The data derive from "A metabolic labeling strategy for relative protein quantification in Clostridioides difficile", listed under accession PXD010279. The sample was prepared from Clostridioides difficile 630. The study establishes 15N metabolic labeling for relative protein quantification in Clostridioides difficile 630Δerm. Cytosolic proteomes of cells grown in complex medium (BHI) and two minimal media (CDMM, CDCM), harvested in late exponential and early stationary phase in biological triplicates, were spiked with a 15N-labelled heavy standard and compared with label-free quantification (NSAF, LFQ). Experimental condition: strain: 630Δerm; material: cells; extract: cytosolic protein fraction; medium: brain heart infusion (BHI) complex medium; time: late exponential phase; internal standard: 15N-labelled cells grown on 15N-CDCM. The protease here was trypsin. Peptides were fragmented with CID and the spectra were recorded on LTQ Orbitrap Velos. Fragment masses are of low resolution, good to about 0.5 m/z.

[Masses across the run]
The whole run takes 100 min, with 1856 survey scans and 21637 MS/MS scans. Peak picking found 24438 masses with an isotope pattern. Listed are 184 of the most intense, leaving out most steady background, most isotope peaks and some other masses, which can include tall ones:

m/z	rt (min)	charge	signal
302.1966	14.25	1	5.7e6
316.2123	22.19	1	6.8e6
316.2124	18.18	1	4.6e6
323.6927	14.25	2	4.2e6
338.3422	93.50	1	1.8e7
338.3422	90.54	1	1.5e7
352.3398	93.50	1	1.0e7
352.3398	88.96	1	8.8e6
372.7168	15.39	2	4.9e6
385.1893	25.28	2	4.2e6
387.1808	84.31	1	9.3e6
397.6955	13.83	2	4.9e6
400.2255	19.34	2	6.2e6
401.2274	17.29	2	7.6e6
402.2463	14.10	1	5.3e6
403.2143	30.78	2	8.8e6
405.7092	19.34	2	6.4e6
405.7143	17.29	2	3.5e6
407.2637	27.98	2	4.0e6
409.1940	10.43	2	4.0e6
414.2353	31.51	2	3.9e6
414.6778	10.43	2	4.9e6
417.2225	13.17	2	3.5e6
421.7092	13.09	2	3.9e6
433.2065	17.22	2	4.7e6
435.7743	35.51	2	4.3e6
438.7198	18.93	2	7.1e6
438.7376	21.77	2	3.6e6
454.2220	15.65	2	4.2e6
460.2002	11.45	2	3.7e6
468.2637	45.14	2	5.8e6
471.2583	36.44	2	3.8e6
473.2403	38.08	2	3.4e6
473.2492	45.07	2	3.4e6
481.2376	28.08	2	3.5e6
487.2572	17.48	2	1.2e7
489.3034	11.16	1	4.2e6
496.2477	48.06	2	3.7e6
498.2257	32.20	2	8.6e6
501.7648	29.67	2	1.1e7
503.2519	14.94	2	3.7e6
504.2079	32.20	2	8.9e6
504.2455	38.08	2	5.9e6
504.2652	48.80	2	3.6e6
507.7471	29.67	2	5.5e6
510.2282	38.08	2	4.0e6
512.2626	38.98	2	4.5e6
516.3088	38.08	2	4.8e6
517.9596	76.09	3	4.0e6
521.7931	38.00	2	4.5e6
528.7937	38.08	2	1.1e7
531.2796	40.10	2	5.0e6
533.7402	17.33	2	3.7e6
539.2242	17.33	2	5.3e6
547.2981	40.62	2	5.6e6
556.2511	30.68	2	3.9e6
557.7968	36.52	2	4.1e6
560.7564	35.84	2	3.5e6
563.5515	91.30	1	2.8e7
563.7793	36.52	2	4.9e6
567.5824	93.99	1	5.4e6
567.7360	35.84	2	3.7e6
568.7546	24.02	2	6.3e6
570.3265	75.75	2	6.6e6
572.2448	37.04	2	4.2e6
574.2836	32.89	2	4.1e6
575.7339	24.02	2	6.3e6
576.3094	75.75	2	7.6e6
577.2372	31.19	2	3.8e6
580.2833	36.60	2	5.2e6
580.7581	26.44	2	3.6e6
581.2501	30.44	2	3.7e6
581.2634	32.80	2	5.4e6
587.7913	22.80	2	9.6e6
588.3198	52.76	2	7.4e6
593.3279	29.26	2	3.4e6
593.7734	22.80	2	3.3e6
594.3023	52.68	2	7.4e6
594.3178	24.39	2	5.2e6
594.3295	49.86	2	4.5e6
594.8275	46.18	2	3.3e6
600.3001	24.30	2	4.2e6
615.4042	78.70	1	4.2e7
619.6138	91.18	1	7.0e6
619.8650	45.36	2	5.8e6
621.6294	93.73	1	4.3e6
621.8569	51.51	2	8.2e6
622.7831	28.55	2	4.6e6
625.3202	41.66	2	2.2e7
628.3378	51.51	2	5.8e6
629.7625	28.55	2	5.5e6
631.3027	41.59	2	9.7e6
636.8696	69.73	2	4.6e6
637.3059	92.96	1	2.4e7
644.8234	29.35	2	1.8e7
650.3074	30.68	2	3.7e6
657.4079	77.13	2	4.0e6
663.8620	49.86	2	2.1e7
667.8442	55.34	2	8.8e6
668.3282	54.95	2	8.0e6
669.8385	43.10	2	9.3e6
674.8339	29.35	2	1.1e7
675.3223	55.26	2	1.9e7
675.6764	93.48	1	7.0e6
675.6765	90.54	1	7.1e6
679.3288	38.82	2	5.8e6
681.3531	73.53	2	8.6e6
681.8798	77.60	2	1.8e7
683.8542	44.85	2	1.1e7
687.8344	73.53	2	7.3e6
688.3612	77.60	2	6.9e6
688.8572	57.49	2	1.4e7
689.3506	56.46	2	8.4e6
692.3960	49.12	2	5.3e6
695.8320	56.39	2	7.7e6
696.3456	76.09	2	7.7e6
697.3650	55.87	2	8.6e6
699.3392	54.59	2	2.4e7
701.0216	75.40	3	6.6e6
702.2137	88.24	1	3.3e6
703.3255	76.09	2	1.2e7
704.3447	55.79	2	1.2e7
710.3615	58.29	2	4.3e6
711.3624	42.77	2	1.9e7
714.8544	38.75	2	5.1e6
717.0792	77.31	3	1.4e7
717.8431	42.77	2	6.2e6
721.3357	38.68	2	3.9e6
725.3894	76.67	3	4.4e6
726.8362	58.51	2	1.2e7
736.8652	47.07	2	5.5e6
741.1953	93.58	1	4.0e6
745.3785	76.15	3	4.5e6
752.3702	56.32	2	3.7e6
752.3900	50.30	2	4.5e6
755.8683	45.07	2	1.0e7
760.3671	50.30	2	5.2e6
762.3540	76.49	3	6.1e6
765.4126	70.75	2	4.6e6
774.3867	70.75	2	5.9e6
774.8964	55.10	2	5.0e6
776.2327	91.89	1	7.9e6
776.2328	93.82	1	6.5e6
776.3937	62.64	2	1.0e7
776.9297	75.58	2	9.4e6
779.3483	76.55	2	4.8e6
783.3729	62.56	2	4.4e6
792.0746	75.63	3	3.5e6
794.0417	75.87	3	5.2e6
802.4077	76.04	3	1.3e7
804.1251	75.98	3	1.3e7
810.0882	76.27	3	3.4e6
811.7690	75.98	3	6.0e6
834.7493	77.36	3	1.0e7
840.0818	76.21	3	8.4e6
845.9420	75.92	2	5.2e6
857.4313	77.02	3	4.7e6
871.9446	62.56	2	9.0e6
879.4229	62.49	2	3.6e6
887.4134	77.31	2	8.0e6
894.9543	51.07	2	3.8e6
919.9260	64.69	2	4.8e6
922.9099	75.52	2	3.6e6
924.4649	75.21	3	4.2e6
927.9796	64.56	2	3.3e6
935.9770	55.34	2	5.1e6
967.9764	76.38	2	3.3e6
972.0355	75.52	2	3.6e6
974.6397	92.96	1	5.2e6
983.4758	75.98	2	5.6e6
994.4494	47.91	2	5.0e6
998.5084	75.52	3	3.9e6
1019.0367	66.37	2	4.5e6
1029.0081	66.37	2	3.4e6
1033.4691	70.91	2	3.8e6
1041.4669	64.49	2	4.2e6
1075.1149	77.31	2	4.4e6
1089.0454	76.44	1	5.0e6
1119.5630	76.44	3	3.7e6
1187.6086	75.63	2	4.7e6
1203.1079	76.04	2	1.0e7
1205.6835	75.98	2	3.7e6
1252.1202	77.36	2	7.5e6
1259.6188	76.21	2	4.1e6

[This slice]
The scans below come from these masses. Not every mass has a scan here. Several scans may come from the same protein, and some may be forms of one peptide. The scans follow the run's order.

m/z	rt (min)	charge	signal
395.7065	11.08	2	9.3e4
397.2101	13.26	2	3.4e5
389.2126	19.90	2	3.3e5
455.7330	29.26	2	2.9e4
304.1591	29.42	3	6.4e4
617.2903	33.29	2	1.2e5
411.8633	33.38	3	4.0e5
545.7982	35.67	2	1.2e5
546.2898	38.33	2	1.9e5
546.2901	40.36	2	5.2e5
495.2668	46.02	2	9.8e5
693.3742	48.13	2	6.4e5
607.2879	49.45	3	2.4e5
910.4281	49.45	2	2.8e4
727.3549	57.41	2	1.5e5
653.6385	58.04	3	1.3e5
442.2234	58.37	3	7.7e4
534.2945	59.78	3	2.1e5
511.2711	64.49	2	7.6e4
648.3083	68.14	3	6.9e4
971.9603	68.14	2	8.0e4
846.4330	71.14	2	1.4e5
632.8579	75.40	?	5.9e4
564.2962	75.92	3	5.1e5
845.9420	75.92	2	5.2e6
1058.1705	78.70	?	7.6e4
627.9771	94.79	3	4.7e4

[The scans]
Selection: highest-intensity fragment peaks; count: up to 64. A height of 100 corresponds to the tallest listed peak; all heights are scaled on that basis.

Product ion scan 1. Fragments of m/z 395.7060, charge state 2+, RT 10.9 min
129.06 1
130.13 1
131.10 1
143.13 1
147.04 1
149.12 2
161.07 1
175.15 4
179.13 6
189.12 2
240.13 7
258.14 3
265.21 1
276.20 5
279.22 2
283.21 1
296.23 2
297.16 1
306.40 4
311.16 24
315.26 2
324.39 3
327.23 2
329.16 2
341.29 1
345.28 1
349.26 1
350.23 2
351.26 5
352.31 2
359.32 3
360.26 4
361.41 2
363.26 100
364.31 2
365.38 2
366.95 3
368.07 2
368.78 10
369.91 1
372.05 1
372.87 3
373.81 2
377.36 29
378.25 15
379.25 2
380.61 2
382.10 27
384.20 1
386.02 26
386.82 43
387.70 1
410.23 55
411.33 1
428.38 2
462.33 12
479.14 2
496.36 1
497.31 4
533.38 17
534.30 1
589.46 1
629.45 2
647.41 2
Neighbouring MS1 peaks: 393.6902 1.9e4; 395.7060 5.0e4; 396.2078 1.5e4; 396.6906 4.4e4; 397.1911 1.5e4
Likeliest peptide: EQAVSTR
Confidence in the match: highly likely, 95%
Source protein: Methionine--tRNA ligase (metG, Q181D9)
Peak assignments: 175.15 y1+, 276.20 y2+, 363.26 y3+, 462.33 y4+, 533.38 y5+, 258.14 b2+, 240.13 b2-H2O+, 311.16 b3-H2O+, 410.23 b4-H2O+, 497.31 b5-H2O+, 386.82 prec-H2O++, 364.31 y3+ isotope, 411.33 b4-H2O+ isotope, 534.30 y5+ isotope

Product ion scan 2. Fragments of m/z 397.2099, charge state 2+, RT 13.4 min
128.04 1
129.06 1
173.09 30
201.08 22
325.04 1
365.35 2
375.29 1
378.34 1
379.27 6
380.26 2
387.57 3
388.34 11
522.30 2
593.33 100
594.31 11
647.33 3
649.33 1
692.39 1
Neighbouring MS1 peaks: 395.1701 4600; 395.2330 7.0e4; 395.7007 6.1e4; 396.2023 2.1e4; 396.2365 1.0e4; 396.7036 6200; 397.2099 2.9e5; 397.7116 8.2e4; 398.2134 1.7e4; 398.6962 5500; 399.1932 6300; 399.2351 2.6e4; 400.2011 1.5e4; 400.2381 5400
Likeliest peptide: TVAM[Oxidation]VEK
Confidence in the match: almost certain, 99%
Source protein: Methionine--tRNA ligase (metG, Q181D9)
Peak assignments: 375.29 y3+, 593.33 y5+, 201.08 b2+, 647.33 b6+, 173.09 a2+, 388.34 prec-H2O++, 594.31 y5+ isotope

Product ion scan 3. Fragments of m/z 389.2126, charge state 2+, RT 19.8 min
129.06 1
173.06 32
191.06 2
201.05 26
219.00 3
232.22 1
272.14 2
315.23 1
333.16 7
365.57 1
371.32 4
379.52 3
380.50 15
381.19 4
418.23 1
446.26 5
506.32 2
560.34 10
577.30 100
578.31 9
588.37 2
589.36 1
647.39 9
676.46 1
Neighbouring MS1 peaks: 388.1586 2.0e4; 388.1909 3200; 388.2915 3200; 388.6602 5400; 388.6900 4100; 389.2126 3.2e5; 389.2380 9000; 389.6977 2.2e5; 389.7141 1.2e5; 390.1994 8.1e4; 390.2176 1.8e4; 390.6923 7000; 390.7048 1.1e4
Likeliest peptide: TVAMVEK
Confidence in the match: almost certain, 98%
Source protein: Methionine--tRNA ligase (metG, Q181D9)
Peak assignments: 506.32 y4+, 577.30 y5+, 201.05 b2+, 560.34 y5-NH3+, 173.06 a2+, 380.50 prec-H2O++, 578.31 y5+ isotope

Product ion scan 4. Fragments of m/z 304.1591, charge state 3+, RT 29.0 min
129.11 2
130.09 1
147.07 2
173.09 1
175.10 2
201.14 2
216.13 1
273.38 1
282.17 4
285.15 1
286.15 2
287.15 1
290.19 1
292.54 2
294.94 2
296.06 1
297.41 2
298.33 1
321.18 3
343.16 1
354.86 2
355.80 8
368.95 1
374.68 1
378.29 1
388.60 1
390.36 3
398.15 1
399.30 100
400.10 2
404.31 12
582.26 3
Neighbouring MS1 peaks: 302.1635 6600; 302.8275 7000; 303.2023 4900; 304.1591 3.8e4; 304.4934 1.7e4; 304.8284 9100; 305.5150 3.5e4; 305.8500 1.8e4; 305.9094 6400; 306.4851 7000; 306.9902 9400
Likeliest peptide: LSKYEDR
Confidence in the match: almost certain, 99%
Source protein: Methionine--tRNA ligase (metG, Q181D9)
Peak assignments: 175.10 y1+, 582.26 y4+, 355.80 y5++, 399.30 y6++, 390.36 y6-H2O++

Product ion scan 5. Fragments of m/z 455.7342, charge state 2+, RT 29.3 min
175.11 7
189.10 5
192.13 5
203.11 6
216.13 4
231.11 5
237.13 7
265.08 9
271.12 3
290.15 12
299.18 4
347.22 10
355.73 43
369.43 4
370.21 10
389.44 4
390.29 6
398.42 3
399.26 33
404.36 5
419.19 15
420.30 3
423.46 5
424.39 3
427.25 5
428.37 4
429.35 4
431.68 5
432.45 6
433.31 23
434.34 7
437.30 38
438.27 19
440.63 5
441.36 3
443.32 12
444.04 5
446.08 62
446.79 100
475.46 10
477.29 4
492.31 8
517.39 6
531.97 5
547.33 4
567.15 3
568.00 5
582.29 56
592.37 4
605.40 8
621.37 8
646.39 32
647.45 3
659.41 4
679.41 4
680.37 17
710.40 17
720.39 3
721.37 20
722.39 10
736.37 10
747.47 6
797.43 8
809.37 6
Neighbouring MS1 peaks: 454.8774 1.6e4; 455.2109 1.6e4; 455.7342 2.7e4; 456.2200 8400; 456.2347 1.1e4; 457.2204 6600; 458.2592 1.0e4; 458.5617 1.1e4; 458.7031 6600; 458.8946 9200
The same neutral mass as scan 4, in a different charge state and at about the same time. Recurring here: that scan's y1+, y4+, y5++ and y6++.
Likeliest peptide: LSKYEDR
Confidence in the match: almost certain, 99%
Source protein: Methionine--tRNA ligase (metG, Q181D9)
Peak assignments: 175.11 y1+, 290.15 y2+, 419.19 y3+, 582.29 y4+, 710.40 y5+, 355.73 y5++, 797.43 y6+, 399.26 y6++, 492.31 b4+, 621.37 b5+, 736.37 b6+, 446.79 prec-H2O++, 420.30 y3+ isotope

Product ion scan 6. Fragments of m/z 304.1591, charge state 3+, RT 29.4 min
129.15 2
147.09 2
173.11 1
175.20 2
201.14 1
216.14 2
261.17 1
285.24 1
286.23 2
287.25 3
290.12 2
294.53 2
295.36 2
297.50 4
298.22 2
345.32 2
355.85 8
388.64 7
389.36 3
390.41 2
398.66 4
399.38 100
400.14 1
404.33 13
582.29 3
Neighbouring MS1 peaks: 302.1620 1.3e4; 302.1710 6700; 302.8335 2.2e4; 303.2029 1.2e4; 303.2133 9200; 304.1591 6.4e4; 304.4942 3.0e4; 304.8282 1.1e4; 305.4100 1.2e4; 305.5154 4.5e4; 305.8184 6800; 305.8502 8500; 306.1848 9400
The same precursor as scan 4 and at about the same time. Shared peaks include scan 4's y4+, y5++ and y6++.
Likeliest peptide: LSKYEDR
Confidence in the match: almost certain, 99%
Source protein: Methionine--tRNA ligase (metG, Q181D9)
Peak assignments: 582.29 y4+, 355.85 y5++, 399.38 y6++

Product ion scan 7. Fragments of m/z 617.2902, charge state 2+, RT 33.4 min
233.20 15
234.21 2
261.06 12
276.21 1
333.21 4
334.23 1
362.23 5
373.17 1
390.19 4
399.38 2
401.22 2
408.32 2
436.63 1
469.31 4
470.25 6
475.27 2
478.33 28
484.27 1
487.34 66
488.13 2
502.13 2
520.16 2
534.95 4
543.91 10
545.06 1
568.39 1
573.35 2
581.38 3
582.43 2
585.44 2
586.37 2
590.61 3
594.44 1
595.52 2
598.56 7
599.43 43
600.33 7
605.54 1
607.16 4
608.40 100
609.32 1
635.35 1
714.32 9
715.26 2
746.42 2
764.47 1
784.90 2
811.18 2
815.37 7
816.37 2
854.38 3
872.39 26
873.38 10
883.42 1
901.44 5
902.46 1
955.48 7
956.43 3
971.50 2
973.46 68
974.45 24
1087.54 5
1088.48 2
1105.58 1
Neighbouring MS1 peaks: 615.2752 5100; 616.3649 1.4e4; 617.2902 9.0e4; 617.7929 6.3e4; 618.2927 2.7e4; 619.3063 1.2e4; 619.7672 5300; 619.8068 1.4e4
Likeliest peptide: FLTGTDEHGEK
Confidence in the match: almost certain, 99%
Source protein: Methionine--tRNA ligase (metG, Q181D9)
Peak assignments: 276.21 y2+, 333.21 y3+, 470.25 y4+, 599.43 y5+, 714.32 y6+, 815.37 y7+, 408.32 y7++, 872.39 y8+, 973.46 y9+, 487.34 y9++, 543.91 y10++, 261.06 b2+, 362.23 b3+, 635.35 b6+, 901.44 b8+, 1087.54 b10+, 581.38 y5-H2O+, 854.38 y8-H2O+, 955.48 y9-H2O+, 478.33 y9-H2O++, 233.20 a2+, 608.40 prec-H2O++, 600.33 y5+ isotope, 715.26 y6+ isotope, 816.37 y7+ isotope, 873.38 y8+ isotope, 902.46 b8+ isotope, 974.45 y9+ isotope, 1088.48 b10+ isotope

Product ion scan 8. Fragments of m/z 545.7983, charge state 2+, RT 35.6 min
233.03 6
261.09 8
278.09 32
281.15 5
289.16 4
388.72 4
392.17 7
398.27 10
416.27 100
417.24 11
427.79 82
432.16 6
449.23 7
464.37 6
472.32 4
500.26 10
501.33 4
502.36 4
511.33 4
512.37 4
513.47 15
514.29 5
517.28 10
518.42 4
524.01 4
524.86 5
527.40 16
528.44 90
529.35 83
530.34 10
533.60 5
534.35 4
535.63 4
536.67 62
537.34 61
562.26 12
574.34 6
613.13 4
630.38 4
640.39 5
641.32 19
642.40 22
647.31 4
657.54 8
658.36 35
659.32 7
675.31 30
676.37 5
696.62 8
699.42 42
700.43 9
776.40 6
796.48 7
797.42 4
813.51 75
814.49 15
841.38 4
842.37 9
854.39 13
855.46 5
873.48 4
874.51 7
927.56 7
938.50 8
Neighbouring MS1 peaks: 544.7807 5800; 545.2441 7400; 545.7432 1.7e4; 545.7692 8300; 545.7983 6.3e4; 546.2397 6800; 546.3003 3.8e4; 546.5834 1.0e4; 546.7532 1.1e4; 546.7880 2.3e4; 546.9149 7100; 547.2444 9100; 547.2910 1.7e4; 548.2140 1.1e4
Likeliest peptide: YNNGIIPTAK
Confidence in the match: almost certain, 99%
Source protein: Methionine--tRNA ligase (metG, Q181D9)
Peak assignments: 416.27 y4+, 529.35 y5+, 642.40 y6+, 699.42 y7+, 813.51 y8+, 927.56 y9+, 278.09 b2+, 392.17 b3+, 449.23 b4+, 562.26 b5+, 675.31 b6+, 873.48 b8+, 511.33 y5-H2O+, 512.37 y5-NH3+, 796.48 y8-NH3+, 261.09 b2-NH3+, 432.16 b4-NH3+, 647.31 a6+, 398.27 y4-H2O+ or y8-H2O++, 536.67 prec-H2O++, 417.24 y4+ isotope, 530.34 y5+ isotope, 676.37 b6+ isotope, 700.43 y7+ isotope, 797.42 y8-NH3+ isotope, 814.49 y8+ isotope

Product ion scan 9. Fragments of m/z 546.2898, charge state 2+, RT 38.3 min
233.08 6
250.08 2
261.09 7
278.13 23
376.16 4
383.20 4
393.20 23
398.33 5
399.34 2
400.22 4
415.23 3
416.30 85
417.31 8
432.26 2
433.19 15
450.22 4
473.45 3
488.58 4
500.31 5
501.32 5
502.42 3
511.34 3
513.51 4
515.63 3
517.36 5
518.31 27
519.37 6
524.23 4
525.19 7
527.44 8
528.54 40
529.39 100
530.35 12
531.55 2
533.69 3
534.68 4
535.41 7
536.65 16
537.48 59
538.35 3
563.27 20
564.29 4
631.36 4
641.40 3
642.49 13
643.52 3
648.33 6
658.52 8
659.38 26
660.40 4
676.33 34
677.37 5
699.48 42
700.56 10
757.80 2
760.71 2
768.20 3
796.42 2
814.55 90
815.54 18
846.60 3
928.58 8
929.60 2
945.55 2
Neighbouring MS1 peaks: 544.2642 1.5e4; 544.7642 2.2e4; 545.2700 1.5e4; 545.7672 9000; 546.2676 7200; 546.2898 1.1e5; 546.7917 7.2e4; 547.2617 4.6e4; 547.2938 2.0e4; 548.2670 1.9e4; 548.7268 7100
Relative to scan 8, this peptide measures about 0.98 Da heavier. Recurring here: scan 8's b2+, y4+, y5+, y6+ and y7+.
Likeliest peptide: YNN[Deamidated]GIIPTAK
Confidence in the match: almost certain, 99%
Source protein: Methionine--tRNA ligase (metG, Q181D9)
Peak assignments: 416.30 y4+, 529.39 y5+, 642.49 y6+, 699.48 y7+, 814.55 y8+, 928.58 y9+, 278.13 b2+, 393.20 b3+, 450.22 b4+, 563.27 b5+, 676.33 b6+, 945.55 b9+, 398.33 y4-H2O+, 511.34 y5-H2O+, 796.42 y8-H2O+, 261.09 b2-NH3+, 376.16 b3-NH3+, 432.26 b4-H2O+, 433.19 b4-NH3+, 659.38 b6-NH3+, 250.08 a2+, 537.48 prec-H2O++, 417.31 y4+ isotope, 530.35 y5+ isotope, 564.29 b5+ isotope, 643.52 y6+ isotope, 660.40 b6-NH3+ isotope, 677.37 b6+ isotope, 700.56 y7+ isotope, 815.54 y8+ isotope, 929.60 y9+ isotope

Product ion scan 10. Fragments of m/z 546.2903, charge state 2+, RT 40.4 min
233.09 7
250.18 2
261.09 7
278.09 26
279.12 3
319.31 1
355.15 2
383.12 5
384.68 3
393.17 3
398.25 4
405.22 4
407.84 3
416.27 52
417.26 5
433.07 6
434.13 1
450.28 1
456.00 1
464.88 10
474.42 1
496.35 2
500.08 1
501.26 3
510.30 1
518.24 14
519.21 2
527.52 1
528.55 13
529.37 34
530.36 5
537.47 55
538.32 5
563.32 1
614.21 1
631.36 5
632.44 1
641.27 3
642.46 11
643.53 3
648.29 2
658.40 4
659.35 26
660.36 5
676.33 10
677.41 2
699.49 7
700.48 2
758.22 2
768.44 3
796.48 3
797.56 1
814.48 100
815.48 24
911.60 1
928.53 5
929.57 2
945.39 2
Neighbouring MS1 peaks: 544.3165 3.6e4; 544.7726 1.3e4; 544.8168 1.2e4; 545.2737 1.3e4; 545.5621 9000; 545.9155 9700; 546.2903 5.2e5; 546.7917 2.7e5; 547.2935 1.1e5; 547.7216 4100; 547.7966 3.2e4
Same precursor as scan 9, but 2 min later. The peaks in common include scan 9's b2+, b3+, b6+, y4+, y5+, y6+, y7+ and y8+.
Likeliest peptide: YNN[Deamidated]GIIPTAK
Confidence in the match: almost certain, 99%
Source protein: Methionine--tRNA ligase (metG, Q181D9)
Peak assignments: 416.27 y4+, 529.37 y5+, 642.46 y6+, 699.49 y7+, 814.48 y8+, 407.84 y8++, 464.88 y9++, 278.09 b2+, 393.17 b3+, 676.33 b6+, 398.25 y4-H2O+, 796.48 y8-H2O+, 261.09 b2-NH3+, 433.07 b4-NH3+, 658.40 b6-H2O+, 659.35 b6-NH3+, 537.47 prec-H2O++, 417.26 y4+ isotope, 434.13 b4-NH3+ isotope, 530.36 y5+ isotope, 643.53 y6+ isotope, 660.36 b6-NH3+ isotope, 677.41 b6+ isotope, 700.48 y7+ isotope, 797.56 y8-H2O+ isotope, 815.48 y8+ isotope

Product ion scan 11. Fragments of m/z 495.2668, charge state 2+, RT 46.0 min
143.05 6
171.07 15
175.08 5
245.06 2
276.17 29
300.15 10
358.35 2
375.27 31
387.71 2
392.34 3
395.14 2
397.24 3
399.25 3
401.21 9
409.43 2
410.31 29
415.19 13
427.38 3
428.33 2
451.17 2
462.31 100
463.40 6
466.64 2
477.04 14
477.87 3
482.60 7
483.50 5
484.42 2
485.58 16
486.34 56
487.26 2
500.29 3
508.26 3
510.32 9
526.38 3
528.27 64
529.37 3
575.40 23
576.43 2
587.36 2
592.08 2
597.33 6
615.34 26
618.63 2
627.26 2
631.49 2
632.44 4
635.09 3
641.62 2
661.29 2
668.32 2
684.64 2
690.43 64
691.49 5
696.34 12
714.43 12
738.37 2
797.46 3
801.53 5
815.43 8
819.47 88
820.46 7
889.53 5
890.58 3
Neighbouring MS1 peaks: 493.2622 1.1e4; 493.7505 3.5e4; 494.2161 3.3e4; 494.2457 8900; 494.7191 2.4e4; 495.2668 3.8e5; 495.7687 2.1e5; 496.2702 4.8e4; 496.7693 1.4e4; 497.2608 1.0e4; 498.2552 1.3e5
Likeliest peptide: GLEDLSVTR
Confidence in the match: almost certain, 99%
Source protein: Methionine--tRNA ligase (metG, Q181D9)
Peak assignments: 175.08 y1+, 276.17 y2+, 375.27 y3+, 462.31 y4+, 575.40 y5+, 690.43 y6+, 819.47 y7+, 410.31 y7++, 171.07 b2+, 300.15 b3+, 415.19 b4+, 528.27 b5+, 615.34 b6+, 714.43 b7+, 815.43 b8+, 801.53 y7-H2O+, 401.21 y7-H2O++, 397.24 b4-H2O+, 510.32 b5-H2O+, 597.33 b6-H2O+, 696.34 b7-H2O+, 797.46 b8-H2O+, 143.05 a2+, 500.29 a5+, 587.36 a6+, 486.34 prec-H2O++, 463.40 y4+ isotope, 529.37 b5+ isotope, 576.43 y5+ isotope, 691.49 y6+ isotope, 820.46 y7+ isotope

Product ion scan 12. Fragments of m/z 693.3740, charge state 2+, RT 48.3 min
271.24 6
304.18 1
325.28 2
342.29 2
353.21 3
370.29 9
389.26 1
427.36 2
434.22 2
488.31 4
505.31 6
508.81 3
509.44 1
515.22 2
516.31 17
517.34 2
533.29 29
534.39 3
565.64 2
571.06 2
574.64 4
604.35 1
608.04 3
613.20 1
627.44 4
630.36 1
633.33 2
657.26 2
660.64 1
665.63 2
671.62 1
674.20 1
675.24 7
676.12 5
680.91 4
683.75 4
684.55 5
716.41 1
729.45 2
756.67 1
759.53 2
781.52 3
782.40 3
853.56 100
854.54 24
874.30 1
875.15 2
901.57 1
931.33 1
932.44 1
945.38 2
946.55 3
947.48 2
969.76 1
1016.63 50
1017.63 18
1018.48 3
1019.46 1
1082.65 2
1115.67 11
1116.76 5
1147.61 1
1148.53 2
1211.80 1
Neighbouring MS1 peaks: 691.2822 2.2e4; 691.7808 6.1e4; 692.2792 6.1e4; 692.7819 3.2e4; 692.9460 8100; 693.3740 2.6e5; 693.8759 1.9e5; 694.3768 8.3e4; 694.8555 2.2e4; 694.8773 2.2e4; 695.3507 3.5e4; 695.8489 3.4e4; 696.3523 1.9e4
Likeliest peptide: GNVVYPEPIIER
Confidence in the match: almost certain, 99%
Source protein: Methionine--tRNA ligase (metG, Q181D9)
Peak assignments: 627.44 y5+, 853.56 y7+, 427.36 y7++, 1016.63 y8+, 508.81 y8++, 1115.67 y9+, 608.04 y10++, 271.24 b3+, 370.29 b4+, 533.29 b5+, 353.21 b4-NH3+, 516.31 b5-NH3+, 342.29 a4+, 505.31 a5+, 684.55 prec-H2O++, 517.34 b5-NH3+ isotope, 534.39 b5+ isotope, 854.54 y7+ isotope, 1017.63 y8+ isotope, 1116.76 y9+ isotope

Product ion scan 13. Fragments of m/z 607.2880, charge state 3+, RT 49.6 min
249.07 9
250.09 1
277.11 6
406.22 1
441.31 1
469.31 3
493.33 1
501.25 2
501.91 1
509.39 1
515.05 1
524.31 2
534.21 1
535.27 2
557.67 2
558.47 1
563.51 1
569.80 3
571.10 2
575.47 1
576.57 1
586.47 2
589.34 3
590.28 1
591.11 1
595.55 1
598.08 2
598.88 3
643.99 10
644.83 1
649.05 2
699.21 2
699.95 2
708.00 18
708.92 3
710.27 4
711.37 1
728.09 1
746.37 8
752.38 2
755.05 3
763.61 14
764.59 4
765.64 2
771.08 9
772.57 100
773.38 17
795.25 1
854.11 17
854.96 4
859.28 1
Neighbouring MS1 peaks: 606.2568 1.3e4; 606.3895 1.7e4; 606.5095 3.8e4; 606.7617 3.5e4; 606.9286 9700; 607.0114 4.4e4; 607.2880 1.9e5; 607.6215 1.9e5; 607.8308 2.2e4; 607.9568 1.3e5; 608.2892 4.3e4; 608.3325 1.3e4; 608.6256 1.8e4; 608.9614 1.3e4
Likeliest peptide: LYEQGDIYKGEYEGR
Confidence in the match: almost certain, 99%
Source protein: Methionine--tRNA ligase (metG, Q181D9)
Peak assignments: 524.31 y4+, 710.27 y6+, 557.67 y9++, 643.99 y11++, 708.00 y12++, 772.57 y13++, 854.11 y14++, 569.80 y14+++, 277.11 b2+, 649.05 b11++, 763.61 y13-H2O++, 249.07 a2+, 711.37 y6+ isotope

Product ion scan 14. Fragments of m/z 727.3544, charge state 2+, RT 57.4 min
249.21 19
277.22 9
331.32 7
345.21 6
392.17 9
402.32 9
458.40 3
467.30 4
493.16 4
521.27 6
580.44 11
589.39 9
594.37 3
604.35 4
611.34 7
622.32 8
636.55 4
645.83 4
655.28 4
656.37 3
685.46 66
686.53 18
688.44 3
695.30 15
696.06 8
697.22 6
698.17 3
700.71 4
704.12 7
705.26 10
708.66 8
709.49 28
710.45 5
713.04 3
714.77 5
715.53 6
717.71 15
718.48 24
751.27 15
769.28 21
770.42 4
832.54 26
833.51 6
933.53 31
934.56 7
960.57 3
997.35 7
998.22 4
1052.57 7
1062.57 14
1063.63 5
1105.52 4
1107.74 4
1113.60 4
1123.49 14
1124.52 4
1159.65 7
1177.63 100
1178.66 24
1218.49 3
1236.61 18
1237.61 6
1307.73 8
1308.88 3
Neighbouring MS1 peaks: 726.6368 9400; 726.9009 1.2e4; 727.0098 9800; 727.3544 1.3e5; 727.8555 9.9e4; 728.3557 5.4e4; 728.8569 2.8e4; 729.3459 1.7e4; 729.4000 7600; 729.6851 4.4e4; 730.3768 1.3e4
Likeliest peptide: YIDETM[Oxidation]PWALAK
Confidence in the match: almost certain, 99%
Source protein: Methionine--tRNA ligase (metG, Q181D9)
Peak assignments: 331.32 y3+, 402.32 y4+, 685.46 y6+, 832.54 y7+, 933.53 y8+, 467.30 y8++, 1062.57 y9+, 1177.63 y10+, 589.39 y10++, 645.83 y11++, 277.22 b2+, 392.17 b3+, 521.27 b4+, 622.32 b5+, 769.28 b6+, 1052.57 b8+, 1123.49 b9+, 1236.61 b10+, 1307.73 b11+, 1159.65 y10-H2O+, 580.44 y10-H2O++, 604.35 b5-H2O+, 751.27 b6-H2O+, 1105.52 b9-H2O+, 249.21 a2+, 594.37 a5+, 718.48 prec-H2O++, 686.53 y6+ isotope, 770.42 b6+ isotope, 833.51 y7+ isotope, 934.56 y8+ isotope, 1063.63 y9+ isotope, 1124.52 b9+ isotope, 1178.66 y10+ isotope, 1237.61 b10+ isotope, 1308.88 b11+ isotope

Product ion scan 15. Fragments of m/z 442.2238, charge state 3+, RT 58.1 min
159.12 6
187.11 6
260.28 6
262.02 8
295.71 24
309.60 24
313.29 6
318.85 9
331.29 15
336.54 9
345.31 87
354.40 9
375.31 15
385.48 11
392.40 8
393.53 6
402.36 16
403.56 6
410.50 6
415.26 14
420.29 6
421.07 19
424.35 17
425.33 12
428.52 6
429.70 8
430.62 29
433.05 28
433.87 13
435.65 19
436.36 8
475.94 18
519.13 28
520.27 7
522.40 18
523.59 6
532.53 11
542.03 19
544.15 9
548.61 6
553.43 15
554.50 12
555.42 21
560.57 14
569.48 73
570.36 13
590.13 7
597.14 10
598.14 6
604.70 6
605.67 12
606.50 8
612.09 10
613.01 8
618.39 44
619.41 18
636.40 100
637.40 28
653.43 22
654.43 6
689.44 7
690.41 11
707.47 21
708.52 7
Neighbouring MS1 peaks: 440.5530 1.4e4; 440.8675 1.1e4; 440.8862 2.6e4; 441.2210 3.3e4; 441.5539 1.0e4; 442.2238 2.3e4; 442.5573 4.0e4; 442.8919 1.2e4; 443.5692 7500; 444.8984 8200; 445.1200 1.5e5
Likeliest peptide: KNEM[Oxidation]VANFLDK
Confidence in the match: almost certain, 99%
Source protein: Methionine--tRNA ligase (metG, Q181D9)
Peak assignments: 375.31 y3+, 522.40 y4+, 636.40 y5+, 318.85 y5++, 707.47 y6+, 354.40 y6++, 542.03 y9++, 260.28 b4++, 618.39 b5+, 689.44 b6+, 345.31 b6++, 402.36 b7++, 475.94 b8++, 532.53 b9++, 436.36 prec-H2O+++, 523.59 y4+ isotope, 619.41 b5+ isotope, 637.40 y5+ isotope, 708.52 y6+ isotope

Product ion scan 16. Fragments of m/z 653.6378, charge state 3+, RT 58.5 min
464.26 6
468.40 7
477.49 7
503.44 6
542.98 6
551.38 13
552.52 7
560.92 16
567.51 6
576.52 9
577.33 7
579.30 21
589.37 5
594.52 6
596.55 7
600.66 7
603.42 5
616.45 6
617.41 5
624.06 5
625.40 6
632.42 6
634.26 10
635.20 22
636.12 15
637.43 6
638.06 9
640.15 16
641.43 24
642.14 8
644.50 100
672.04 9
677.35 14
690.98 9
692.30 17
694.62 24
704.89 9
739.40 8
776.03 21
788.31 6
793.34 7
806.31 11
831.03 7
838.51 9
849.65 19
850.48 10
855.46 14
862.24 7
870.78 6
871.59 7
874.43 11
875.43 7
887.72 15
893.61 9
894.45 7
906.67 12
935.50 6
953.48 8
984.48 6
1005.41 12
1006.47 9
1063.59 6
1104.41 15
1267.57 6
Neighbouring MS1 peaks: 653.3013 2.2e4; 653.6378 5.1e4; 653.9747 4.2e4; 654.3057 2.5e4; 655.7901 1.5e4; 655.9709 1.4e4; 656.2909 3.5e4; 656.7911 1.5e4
Likeliest peptide: AIEQGM[Oxidation]SEIEYLDGM[Oxidation]IK
Confidence in the match: highly likely, 90%
Source protein: Methionine--tRNA ligase (metG, Q181D9)
Peak assignments: 464.26 y4+, 579.30 y5+, 692.30 y6+, 855.46 y7+, 984.48 y8+, 887.72 y15++, 862.24 b8+, 1104.41 b10+, 1267.57 b11+, 634.26 b11++, 690.98 b12++

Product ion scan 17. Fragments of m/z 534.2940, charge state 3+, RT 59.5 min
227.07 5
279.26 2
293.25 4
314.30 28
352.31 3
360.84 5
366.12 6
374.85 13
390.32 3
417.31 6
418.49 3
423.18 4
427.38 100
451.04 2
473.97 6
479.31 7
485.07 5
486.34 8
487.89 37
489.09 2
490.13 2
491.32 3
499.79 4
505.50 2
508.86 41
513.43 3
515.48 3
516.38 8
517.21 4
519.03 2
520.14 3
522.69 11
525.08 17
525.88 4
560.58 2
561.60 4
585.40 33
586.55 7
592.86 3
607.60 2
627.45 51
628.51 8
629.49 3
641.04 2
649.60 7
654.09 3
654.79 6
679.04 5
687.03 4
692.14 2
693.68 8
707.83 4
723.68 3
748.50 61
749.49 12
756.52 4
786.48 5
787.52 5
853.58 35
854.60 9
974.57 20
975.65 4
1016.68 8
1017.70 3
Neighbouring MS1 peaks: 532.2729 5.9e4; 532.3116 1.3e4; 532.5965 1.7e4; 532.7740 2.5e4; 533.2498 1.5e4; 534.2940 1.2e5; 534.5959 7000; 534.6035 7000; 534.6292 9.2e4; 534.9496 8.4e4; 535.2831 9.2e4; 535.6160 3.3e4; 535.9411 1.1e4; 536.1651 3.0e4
Compared with scan 12, the neutral mass is about 215.13 Da heavier. Shared peaks include that scan's y5+, y7+, y7++, y8+ and y8++. Shifted by that mass: scan 12's b3+ to 486.34 (b5+ here), b4+ to 585.40 (b6+ here), b5+ to 748.50 (b7+ here).
Likeliest peptide: SKGNVVYPEPIIER
Confidence in the match: almost certain, 99%
Source protein: Methionine--tRNA ligase (metG, Q181D9)
Peak assignments: 417.31 y3+, 627.45 y5+, 314.30 y5++, 756.52 y6+, 853.58 y7+, 427.38 y7++, 1016.68 y8+, 508.86 y8++, 486.34 b5+, 585.40 b6+, 748.50 b7+, 374.85 b7++, 974.57 b9+, 487.89 b9++, 592.86 b11++, 649.60 b12++, 586.55 b6+ isotope, 628.51 y5+ isotope, 749.49 b7+ isotope, 854.60 y7+ isotope, 975.65 b9+ isotope, 1017.70 y8+ isotope

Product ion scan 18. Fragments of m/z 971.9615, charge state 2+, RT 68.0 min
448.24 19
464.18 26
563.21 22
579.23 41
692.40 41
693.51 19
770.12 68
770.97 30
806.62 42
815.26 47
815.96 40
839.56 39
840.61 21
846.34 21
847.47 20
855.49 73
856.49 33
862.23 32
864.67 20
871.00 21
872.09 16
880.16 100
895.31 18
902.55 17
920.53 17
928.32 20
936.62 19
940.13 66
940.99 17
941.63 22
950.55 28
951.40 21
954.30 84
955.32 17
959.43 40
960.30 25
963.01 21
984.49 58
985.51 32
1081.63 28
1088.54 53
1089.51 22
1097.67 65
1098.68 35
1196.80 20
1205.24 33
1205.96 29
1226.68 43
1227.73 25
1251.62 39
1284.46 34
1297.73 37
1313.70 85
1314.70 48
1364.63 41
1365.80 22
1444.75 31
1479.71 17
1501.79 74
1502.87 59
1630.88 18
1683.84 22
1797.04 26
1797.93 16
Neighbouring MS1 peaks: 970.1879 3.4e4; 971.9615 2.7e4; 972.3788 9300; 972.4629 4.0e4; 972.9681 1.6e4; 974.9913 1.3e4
Relative to scan 16, the neutral mass is about 15.98 Da lighter. The peaks in common include that scan's y4+, y5+, y6+, y7+ and y8+. Shifted by that mass, divided by the ion's charge: scan 16's b8+ to 846.34, b10+ to 1088.54, b11+ to 1251.62, y15++ to 880.16.
Likeliest peptide: AIEQGMSEIEYLDGM[Oxidation]IK
Confidence in the match: almost certain, 99%
Source protein: Methionine--tRNA ligase (metG, Q181D9)
Peak assignments: 464.18 y4+, 579.23 y5+, 692.40 y6+, 855.49 y7+, 984.49 y8+, 1097.67 y9+, 1226.68 y10+, 1313.70 y11+, 1444.75 y12+, 1501.79 y13+, 880.16 y15++, 936.62 y16++, 846.34 b8+, 959.43 b9+, 1088.54 b10+, 1251.62 b11+, 1364.63 b12+, 1479.71 b13+, 1683.84 b15+, 871.00 y15-H2O++, 963.01 prec-H2O++, 693.51 y6+ isotope, 856.49 y7+ isotope, 960.30 b9+ isotope, 985.51 y8+ isotope, 1089.51 b10+ isotope, 1098.68 y9+ isotope, 1227.73 y10+ isotope, 1314.70 y11+ isotope, 1365.80 b12+ isotope, 1502.87 y13+ isotope

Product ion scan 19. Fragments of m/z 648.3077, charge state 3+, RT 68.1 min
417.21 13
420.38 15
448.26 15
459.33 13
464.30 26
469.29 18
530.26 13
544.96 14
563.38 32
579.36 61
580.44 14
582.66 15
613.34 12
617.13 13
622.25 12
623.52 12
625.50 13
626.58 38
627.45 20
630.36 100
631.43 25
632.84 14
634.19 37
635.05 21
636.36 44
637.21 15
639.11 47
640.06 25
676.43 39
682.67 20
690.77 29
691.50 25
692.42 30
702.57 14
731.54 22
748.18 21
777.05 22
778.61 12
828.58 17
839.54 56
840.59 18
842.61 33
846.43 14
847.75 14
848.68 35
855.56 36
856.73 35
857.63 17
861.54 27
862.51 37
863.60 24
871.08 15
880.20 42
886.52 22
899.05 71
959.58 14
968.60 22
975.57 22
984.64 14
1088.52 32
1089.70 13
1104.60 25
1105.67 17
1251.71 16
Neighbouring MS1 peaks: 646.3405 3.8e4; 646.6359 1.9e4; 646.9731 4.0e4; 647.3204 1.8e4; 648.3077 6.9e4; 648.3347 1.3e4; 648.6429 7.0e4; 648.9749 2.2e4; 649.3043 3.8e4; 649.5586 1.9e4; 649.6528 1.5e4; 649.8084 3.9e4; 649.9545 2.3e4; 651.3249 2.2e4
The same neutral mass as scan 18, in a different charge state and at about the same time. Shared peaks include scan 18's b10+, b11+, y4+, y5+, y6+, y7+, y8+ and y15++.
Likeliest peptide: AIEQGMSEIEYLDGM[Oxidation]IK
Confidence in the match: more likely than not, 80%
Competing matches: AIEQGM[Oxidation]SEIEYLDGMIK, less likely, 20%
These differ only in where the modification sits.
Source protein: Methionine--tRNA ligase (metG, Q181D9)
Peak assignments (best match): 464.30 y4+, 579.36 y5+, 692.42 y6+, 855.56 y7+, 984.64 y8+, 880.20 y15++, 630.36 b6+, 846.43 b8+, 959.58 b9+, 1088.52 b10+, 544.96 b10++, 1251.71 b11+, 626.58 b11++, 842.61 b15++, 899.05 b16++, 613.34 b6-NH3+, 731.54 b13-H2O++, 580.44 y5+ isotope, 631.43 b6+ isotope, 1089.70 b10+ isotope

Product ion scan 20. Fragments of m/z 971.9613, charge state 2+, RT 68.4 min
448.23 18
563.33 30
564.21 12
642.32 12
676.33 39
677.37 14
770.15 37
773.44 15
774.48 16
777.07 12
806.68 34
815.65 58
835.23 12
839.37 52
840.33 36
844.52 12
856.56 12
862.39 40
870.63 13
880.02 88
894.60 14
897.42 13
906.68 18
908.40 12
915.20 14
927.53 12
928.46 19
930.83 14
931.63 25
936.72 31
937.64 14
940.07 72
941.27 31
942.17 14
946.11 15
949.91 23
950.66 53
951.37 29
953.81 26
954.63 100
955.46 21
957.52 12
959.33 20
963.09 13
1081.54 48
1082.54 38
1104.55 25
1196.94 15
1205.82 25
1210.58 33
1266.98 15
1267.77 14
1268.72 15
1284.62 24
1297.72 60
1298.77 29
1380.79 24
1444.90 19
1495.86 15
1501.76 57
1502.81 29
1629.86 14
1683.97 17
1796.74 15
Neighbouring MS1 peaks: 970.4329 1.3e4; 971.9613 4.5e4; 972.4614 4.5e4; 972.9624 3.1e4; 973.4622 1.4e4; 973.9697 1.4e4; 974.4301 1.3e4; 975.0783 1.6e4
Same precursor as scan 18 and at about the same time. A modification may sit on another residue here, which would move the fragments between the two sites. The peaks in common include scan 18's y13+, y15++ and y16++.
Likeliest peptide: AIEQGM[Oxidation]SEIEYLDGMIK
Confidence in the match: almost certain, 99%
Source protein: Methionine--tRNA ligase (metG, Q181D9)
Peak assignments: 448.23 y4+, 563.33 y5+, 676.33 y6+, 839.37 y7+, 1081.54 y9+, 1210.58 y10+, 1297.72 y11+, 1501.76 y13+, 1629.86 y14+, 815.65 y14++, 880.02 y15++, 936.72 y16++, 862.39 b8+, 1104.55 b10+, 1380.79 b12+, 1796.74 b16+, 957.52 b9-H2O+, 963.09 prec-H2O++, 564.21 y5+ isotope, 677.37 y6+ isotope, 840.33 y7+ isotope, 1082.54 y9+ isotope, 1298.77 y11+ isotope, 1502.81 y13+ isotope

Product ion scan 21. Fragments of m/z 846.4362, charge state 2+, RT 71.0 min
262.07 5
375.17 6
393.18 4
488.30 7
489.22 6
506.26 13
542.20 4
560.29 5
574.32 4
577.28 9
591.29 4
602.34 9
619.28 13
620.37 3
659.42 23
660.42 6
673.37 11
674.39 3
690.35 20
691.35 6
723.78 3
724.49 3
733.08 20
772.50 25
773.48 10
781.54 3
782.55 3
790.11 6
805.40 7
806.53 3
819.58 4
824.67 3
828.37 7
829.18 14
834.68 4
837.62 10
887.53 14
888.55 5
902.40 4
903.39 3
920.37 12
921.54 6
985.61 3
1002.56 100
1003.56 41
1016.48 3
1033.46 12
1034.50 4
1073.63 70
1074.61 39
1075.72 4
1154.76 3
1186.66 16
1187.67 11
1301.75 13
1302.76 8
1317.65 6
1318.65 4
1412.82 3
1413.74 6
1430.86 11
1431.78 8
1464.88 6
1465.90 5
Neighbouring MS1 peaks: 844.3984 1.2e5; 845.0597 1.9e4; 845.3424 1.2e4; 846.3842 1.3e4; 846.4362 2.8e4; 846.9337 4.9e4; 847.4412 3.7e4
Likeliest peptide: INYDLAN[Deamidated]DLGNLISR
Confidence in the match: almost certain, 99%
Source protein: Methionine--tRNA ligase (metG, Q181D9)
Peak assignments: 262.07 y2+, 375.17 y3+, 659.42 y6+, 772.50 y7+, 887.53 y8+, 1002.56 y9+, 1073.63 y10+, 1186.66 y11+, 1301.75 y12+, 1464.88 y13+, 733.08 y13++, 790.11 y14++, 506.26 b4+, 619.28 b5+, 690.35 b6+, 805.40 b7+, 920.37 b8+, 1033.46 b9+, 1317.65 b12+, 1430.86 b13+, 985.61 y9-NH3+, 673.37 b6-NH3+, 902.40 b8-H2O+, 1016.48 b9-NH3+, 1412.82 b13-H2O+, 1413.74 b13-NH3+, 591.29 a5+, 602.34 b5-NH3+ or y5+, 837.62 prec-H2O++, 620.37 b5+ isotope, 660.42 y6+ isotope, 674.39 b6-NH3+ isotope, 691.35 b6+ isotope, 773.48 y7+ isotope, 806.53 b7+ isotope, 888.55 y8+ isotope, 921.54 b8+ isotope, 1003.56 y9+ isotope, 1034.50 b9+ isotope, 1074.61 y10+ isotope, 1187.67 y11+ isotope, 1302.76 y12+ isotope, 1318.65 b12+ isotope, 1431.78 b13+ isotope, 1465.90 y13+ isotope

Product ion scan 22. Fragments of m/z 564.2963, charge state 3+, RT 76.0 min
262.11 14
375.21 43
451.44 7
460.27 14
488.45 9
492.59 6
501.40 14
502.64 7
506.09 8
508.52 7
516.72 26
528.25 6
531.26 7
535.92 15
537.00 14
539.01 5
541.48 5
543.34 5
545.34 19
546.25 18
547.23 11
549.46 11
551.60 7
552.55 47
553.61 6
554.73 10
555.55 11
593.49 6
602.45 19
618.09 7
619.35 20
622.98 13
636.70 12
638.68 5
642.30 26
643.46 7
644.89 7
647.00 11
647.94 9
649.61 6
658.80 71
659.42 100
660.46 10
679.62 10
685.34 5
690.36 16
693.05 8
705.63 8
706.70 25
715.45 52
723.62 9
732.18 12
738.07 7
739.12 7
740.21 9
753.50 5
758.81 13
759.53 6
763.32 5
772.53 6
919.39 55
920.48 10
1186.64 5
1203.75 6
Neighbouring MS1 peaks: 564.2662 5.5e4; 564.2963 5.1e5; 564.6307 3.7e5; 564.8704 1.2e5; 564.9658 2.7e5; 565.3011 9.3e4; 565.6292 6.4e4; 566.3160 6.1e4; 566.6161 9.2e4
Compared with scan 21, this peptide measures about 0.99 Da lighter. Shared peaks include scan 21's b5+, b6+, y2+, y3+, y6+ and y7+.
Likeliest peptide: INYDLANDLGNLISR
Confidence in the match: almost certain, 99%
Source protein: Methionine--tRNA ligase (metG, Q181D9)
Peak assignments: 262.11 y2+, 375.21 y3+, 488.45 y4+, 659.42 y6+, 772.53 y7+, 501.40 y9++, 619.35 b5+, 690.36 b6+, 919.39 b8+, 460.27 b8++, 516.72 b9++, 545.34 b10++, 658.80 b12++, 715.45 b13++, 758.81 b14++, 723.62 y13-H2O++, 1186.64 b11-NH3+, 602.45 y5+ or b11++, 660.46 y6+ isotope, 920.48 b8+ isotope

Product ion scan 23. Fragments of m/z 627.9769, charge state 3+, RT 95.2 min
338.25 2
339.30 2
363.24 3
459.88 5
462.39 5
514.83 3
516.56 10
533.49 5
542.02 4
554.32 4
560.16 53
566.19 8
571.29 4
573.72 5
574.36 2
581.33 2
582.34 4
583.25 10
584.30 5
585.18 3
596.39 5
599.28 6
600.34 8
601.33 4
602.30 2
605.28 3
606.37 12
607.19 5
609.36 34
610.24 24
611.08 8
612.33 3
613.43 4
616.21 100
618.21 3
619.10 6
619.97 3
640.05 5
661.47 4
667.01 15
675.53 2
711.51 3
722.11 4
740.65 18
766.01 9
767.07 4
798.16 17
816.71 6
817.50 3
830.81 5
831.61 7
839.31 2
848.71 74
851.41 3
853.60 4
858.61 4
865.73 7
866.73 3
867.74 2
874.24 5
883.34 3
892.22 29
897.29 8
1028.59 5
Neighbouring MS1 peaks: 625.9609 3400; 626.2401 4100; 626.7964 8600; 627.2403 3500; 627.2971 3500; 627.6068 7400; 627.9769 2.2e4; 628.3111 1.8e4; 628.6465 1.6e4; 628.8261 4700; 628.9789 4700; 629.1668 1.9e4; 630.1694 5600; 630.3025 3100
Likeliest peptide: VSTDFDADLKEQAVSTR
Confidence in the match: almost certain, 99%
Source protein: Methionine--tRNA ligase (metG, Q181D9)
Peak assignments: 363.24 y3+, 462.39 y4+, 661.47 y6+, 459.88 y8++, 516.56 y9++, 609.36 y11++, 667.01 y12++, 740.65 y13++, 798.16 y14++, 848.71 y15++, 566.19 y15+++, 892.22 y16++, 851.41 b8+, 560.16 y15-H2O+++

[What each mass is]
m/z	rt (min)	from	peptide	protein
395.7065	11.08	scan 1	EQAVSTR	metG
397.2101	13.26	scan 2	TVAM[Oxidation]VEK	metG
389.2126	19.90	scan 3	TVAMVEK	metG
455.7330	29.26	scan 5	LSKYEDR	metG
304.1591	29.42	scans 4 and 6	LSKYEDR	metG
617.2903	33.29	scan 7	FLTGTDEHGEK	metG
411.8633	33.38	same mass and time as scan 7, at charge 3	FLTGTDEHGEK	metG
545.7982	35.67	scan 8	YNNGIIPTAK	metG
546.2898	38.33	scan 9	YNN[Deamidated]GIIPTAK	metG
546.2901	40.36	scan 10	YNN[Deamidated]GIIPTAK	metG
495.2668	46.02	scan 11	GLEDLSVTR	metG
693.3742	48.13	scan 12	GNVVYPEPIIER	metG
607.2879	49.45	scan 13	LYEQGDIYKGEYEGR	metG
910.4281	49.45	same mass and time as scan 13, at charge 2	LYEQGDIYKGEYEGR	metG
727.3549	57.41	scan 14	YIDETM[Oxidation]PWALAK	metG
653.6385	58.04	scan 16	AIEQGM[Oxidation]SEIEYLDGM[Oxidation]IK	metG
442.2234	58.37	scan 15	KNEM[Oxidation]VANFLDK	metG
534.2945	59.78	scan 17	SKGNVVYPEPIIER	metG
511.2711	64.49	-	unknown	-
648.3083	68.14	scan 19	AIEQGMSEIEYLDGM[Oxidation]IK (site uncertain)	metG
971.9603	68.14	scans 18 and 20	AIEQGMSEIEYLDGM[Oxidation]IK	metG
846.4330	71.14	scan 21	INYDLAN[Deamidated]DLGNLISR	metG
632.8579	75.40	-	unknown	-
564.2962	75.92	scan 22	INYDLANDLGNLISR	metG
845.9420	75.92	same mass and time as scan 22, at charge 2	INYDLANDLGNLISR	metG
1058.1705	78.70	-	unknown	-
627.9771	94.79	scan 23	VSTDFDADLKEQAVSTR	metG

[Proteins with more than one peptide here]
- Scans 1, 2, 3, 4, 5, 6, 7, 8, 9, 10, 11, 12, 13, 14, 15, 16, 17, 18, 19, 20, 21, 22 and 23: 14 peptides of Methionine--tRNA ligase (metG, Q181D9). These scans cover residues 46-56, 61-77, 112-126, 165-171, 188-207, 302-315, 346-394 and 423-434 of its 645 residues.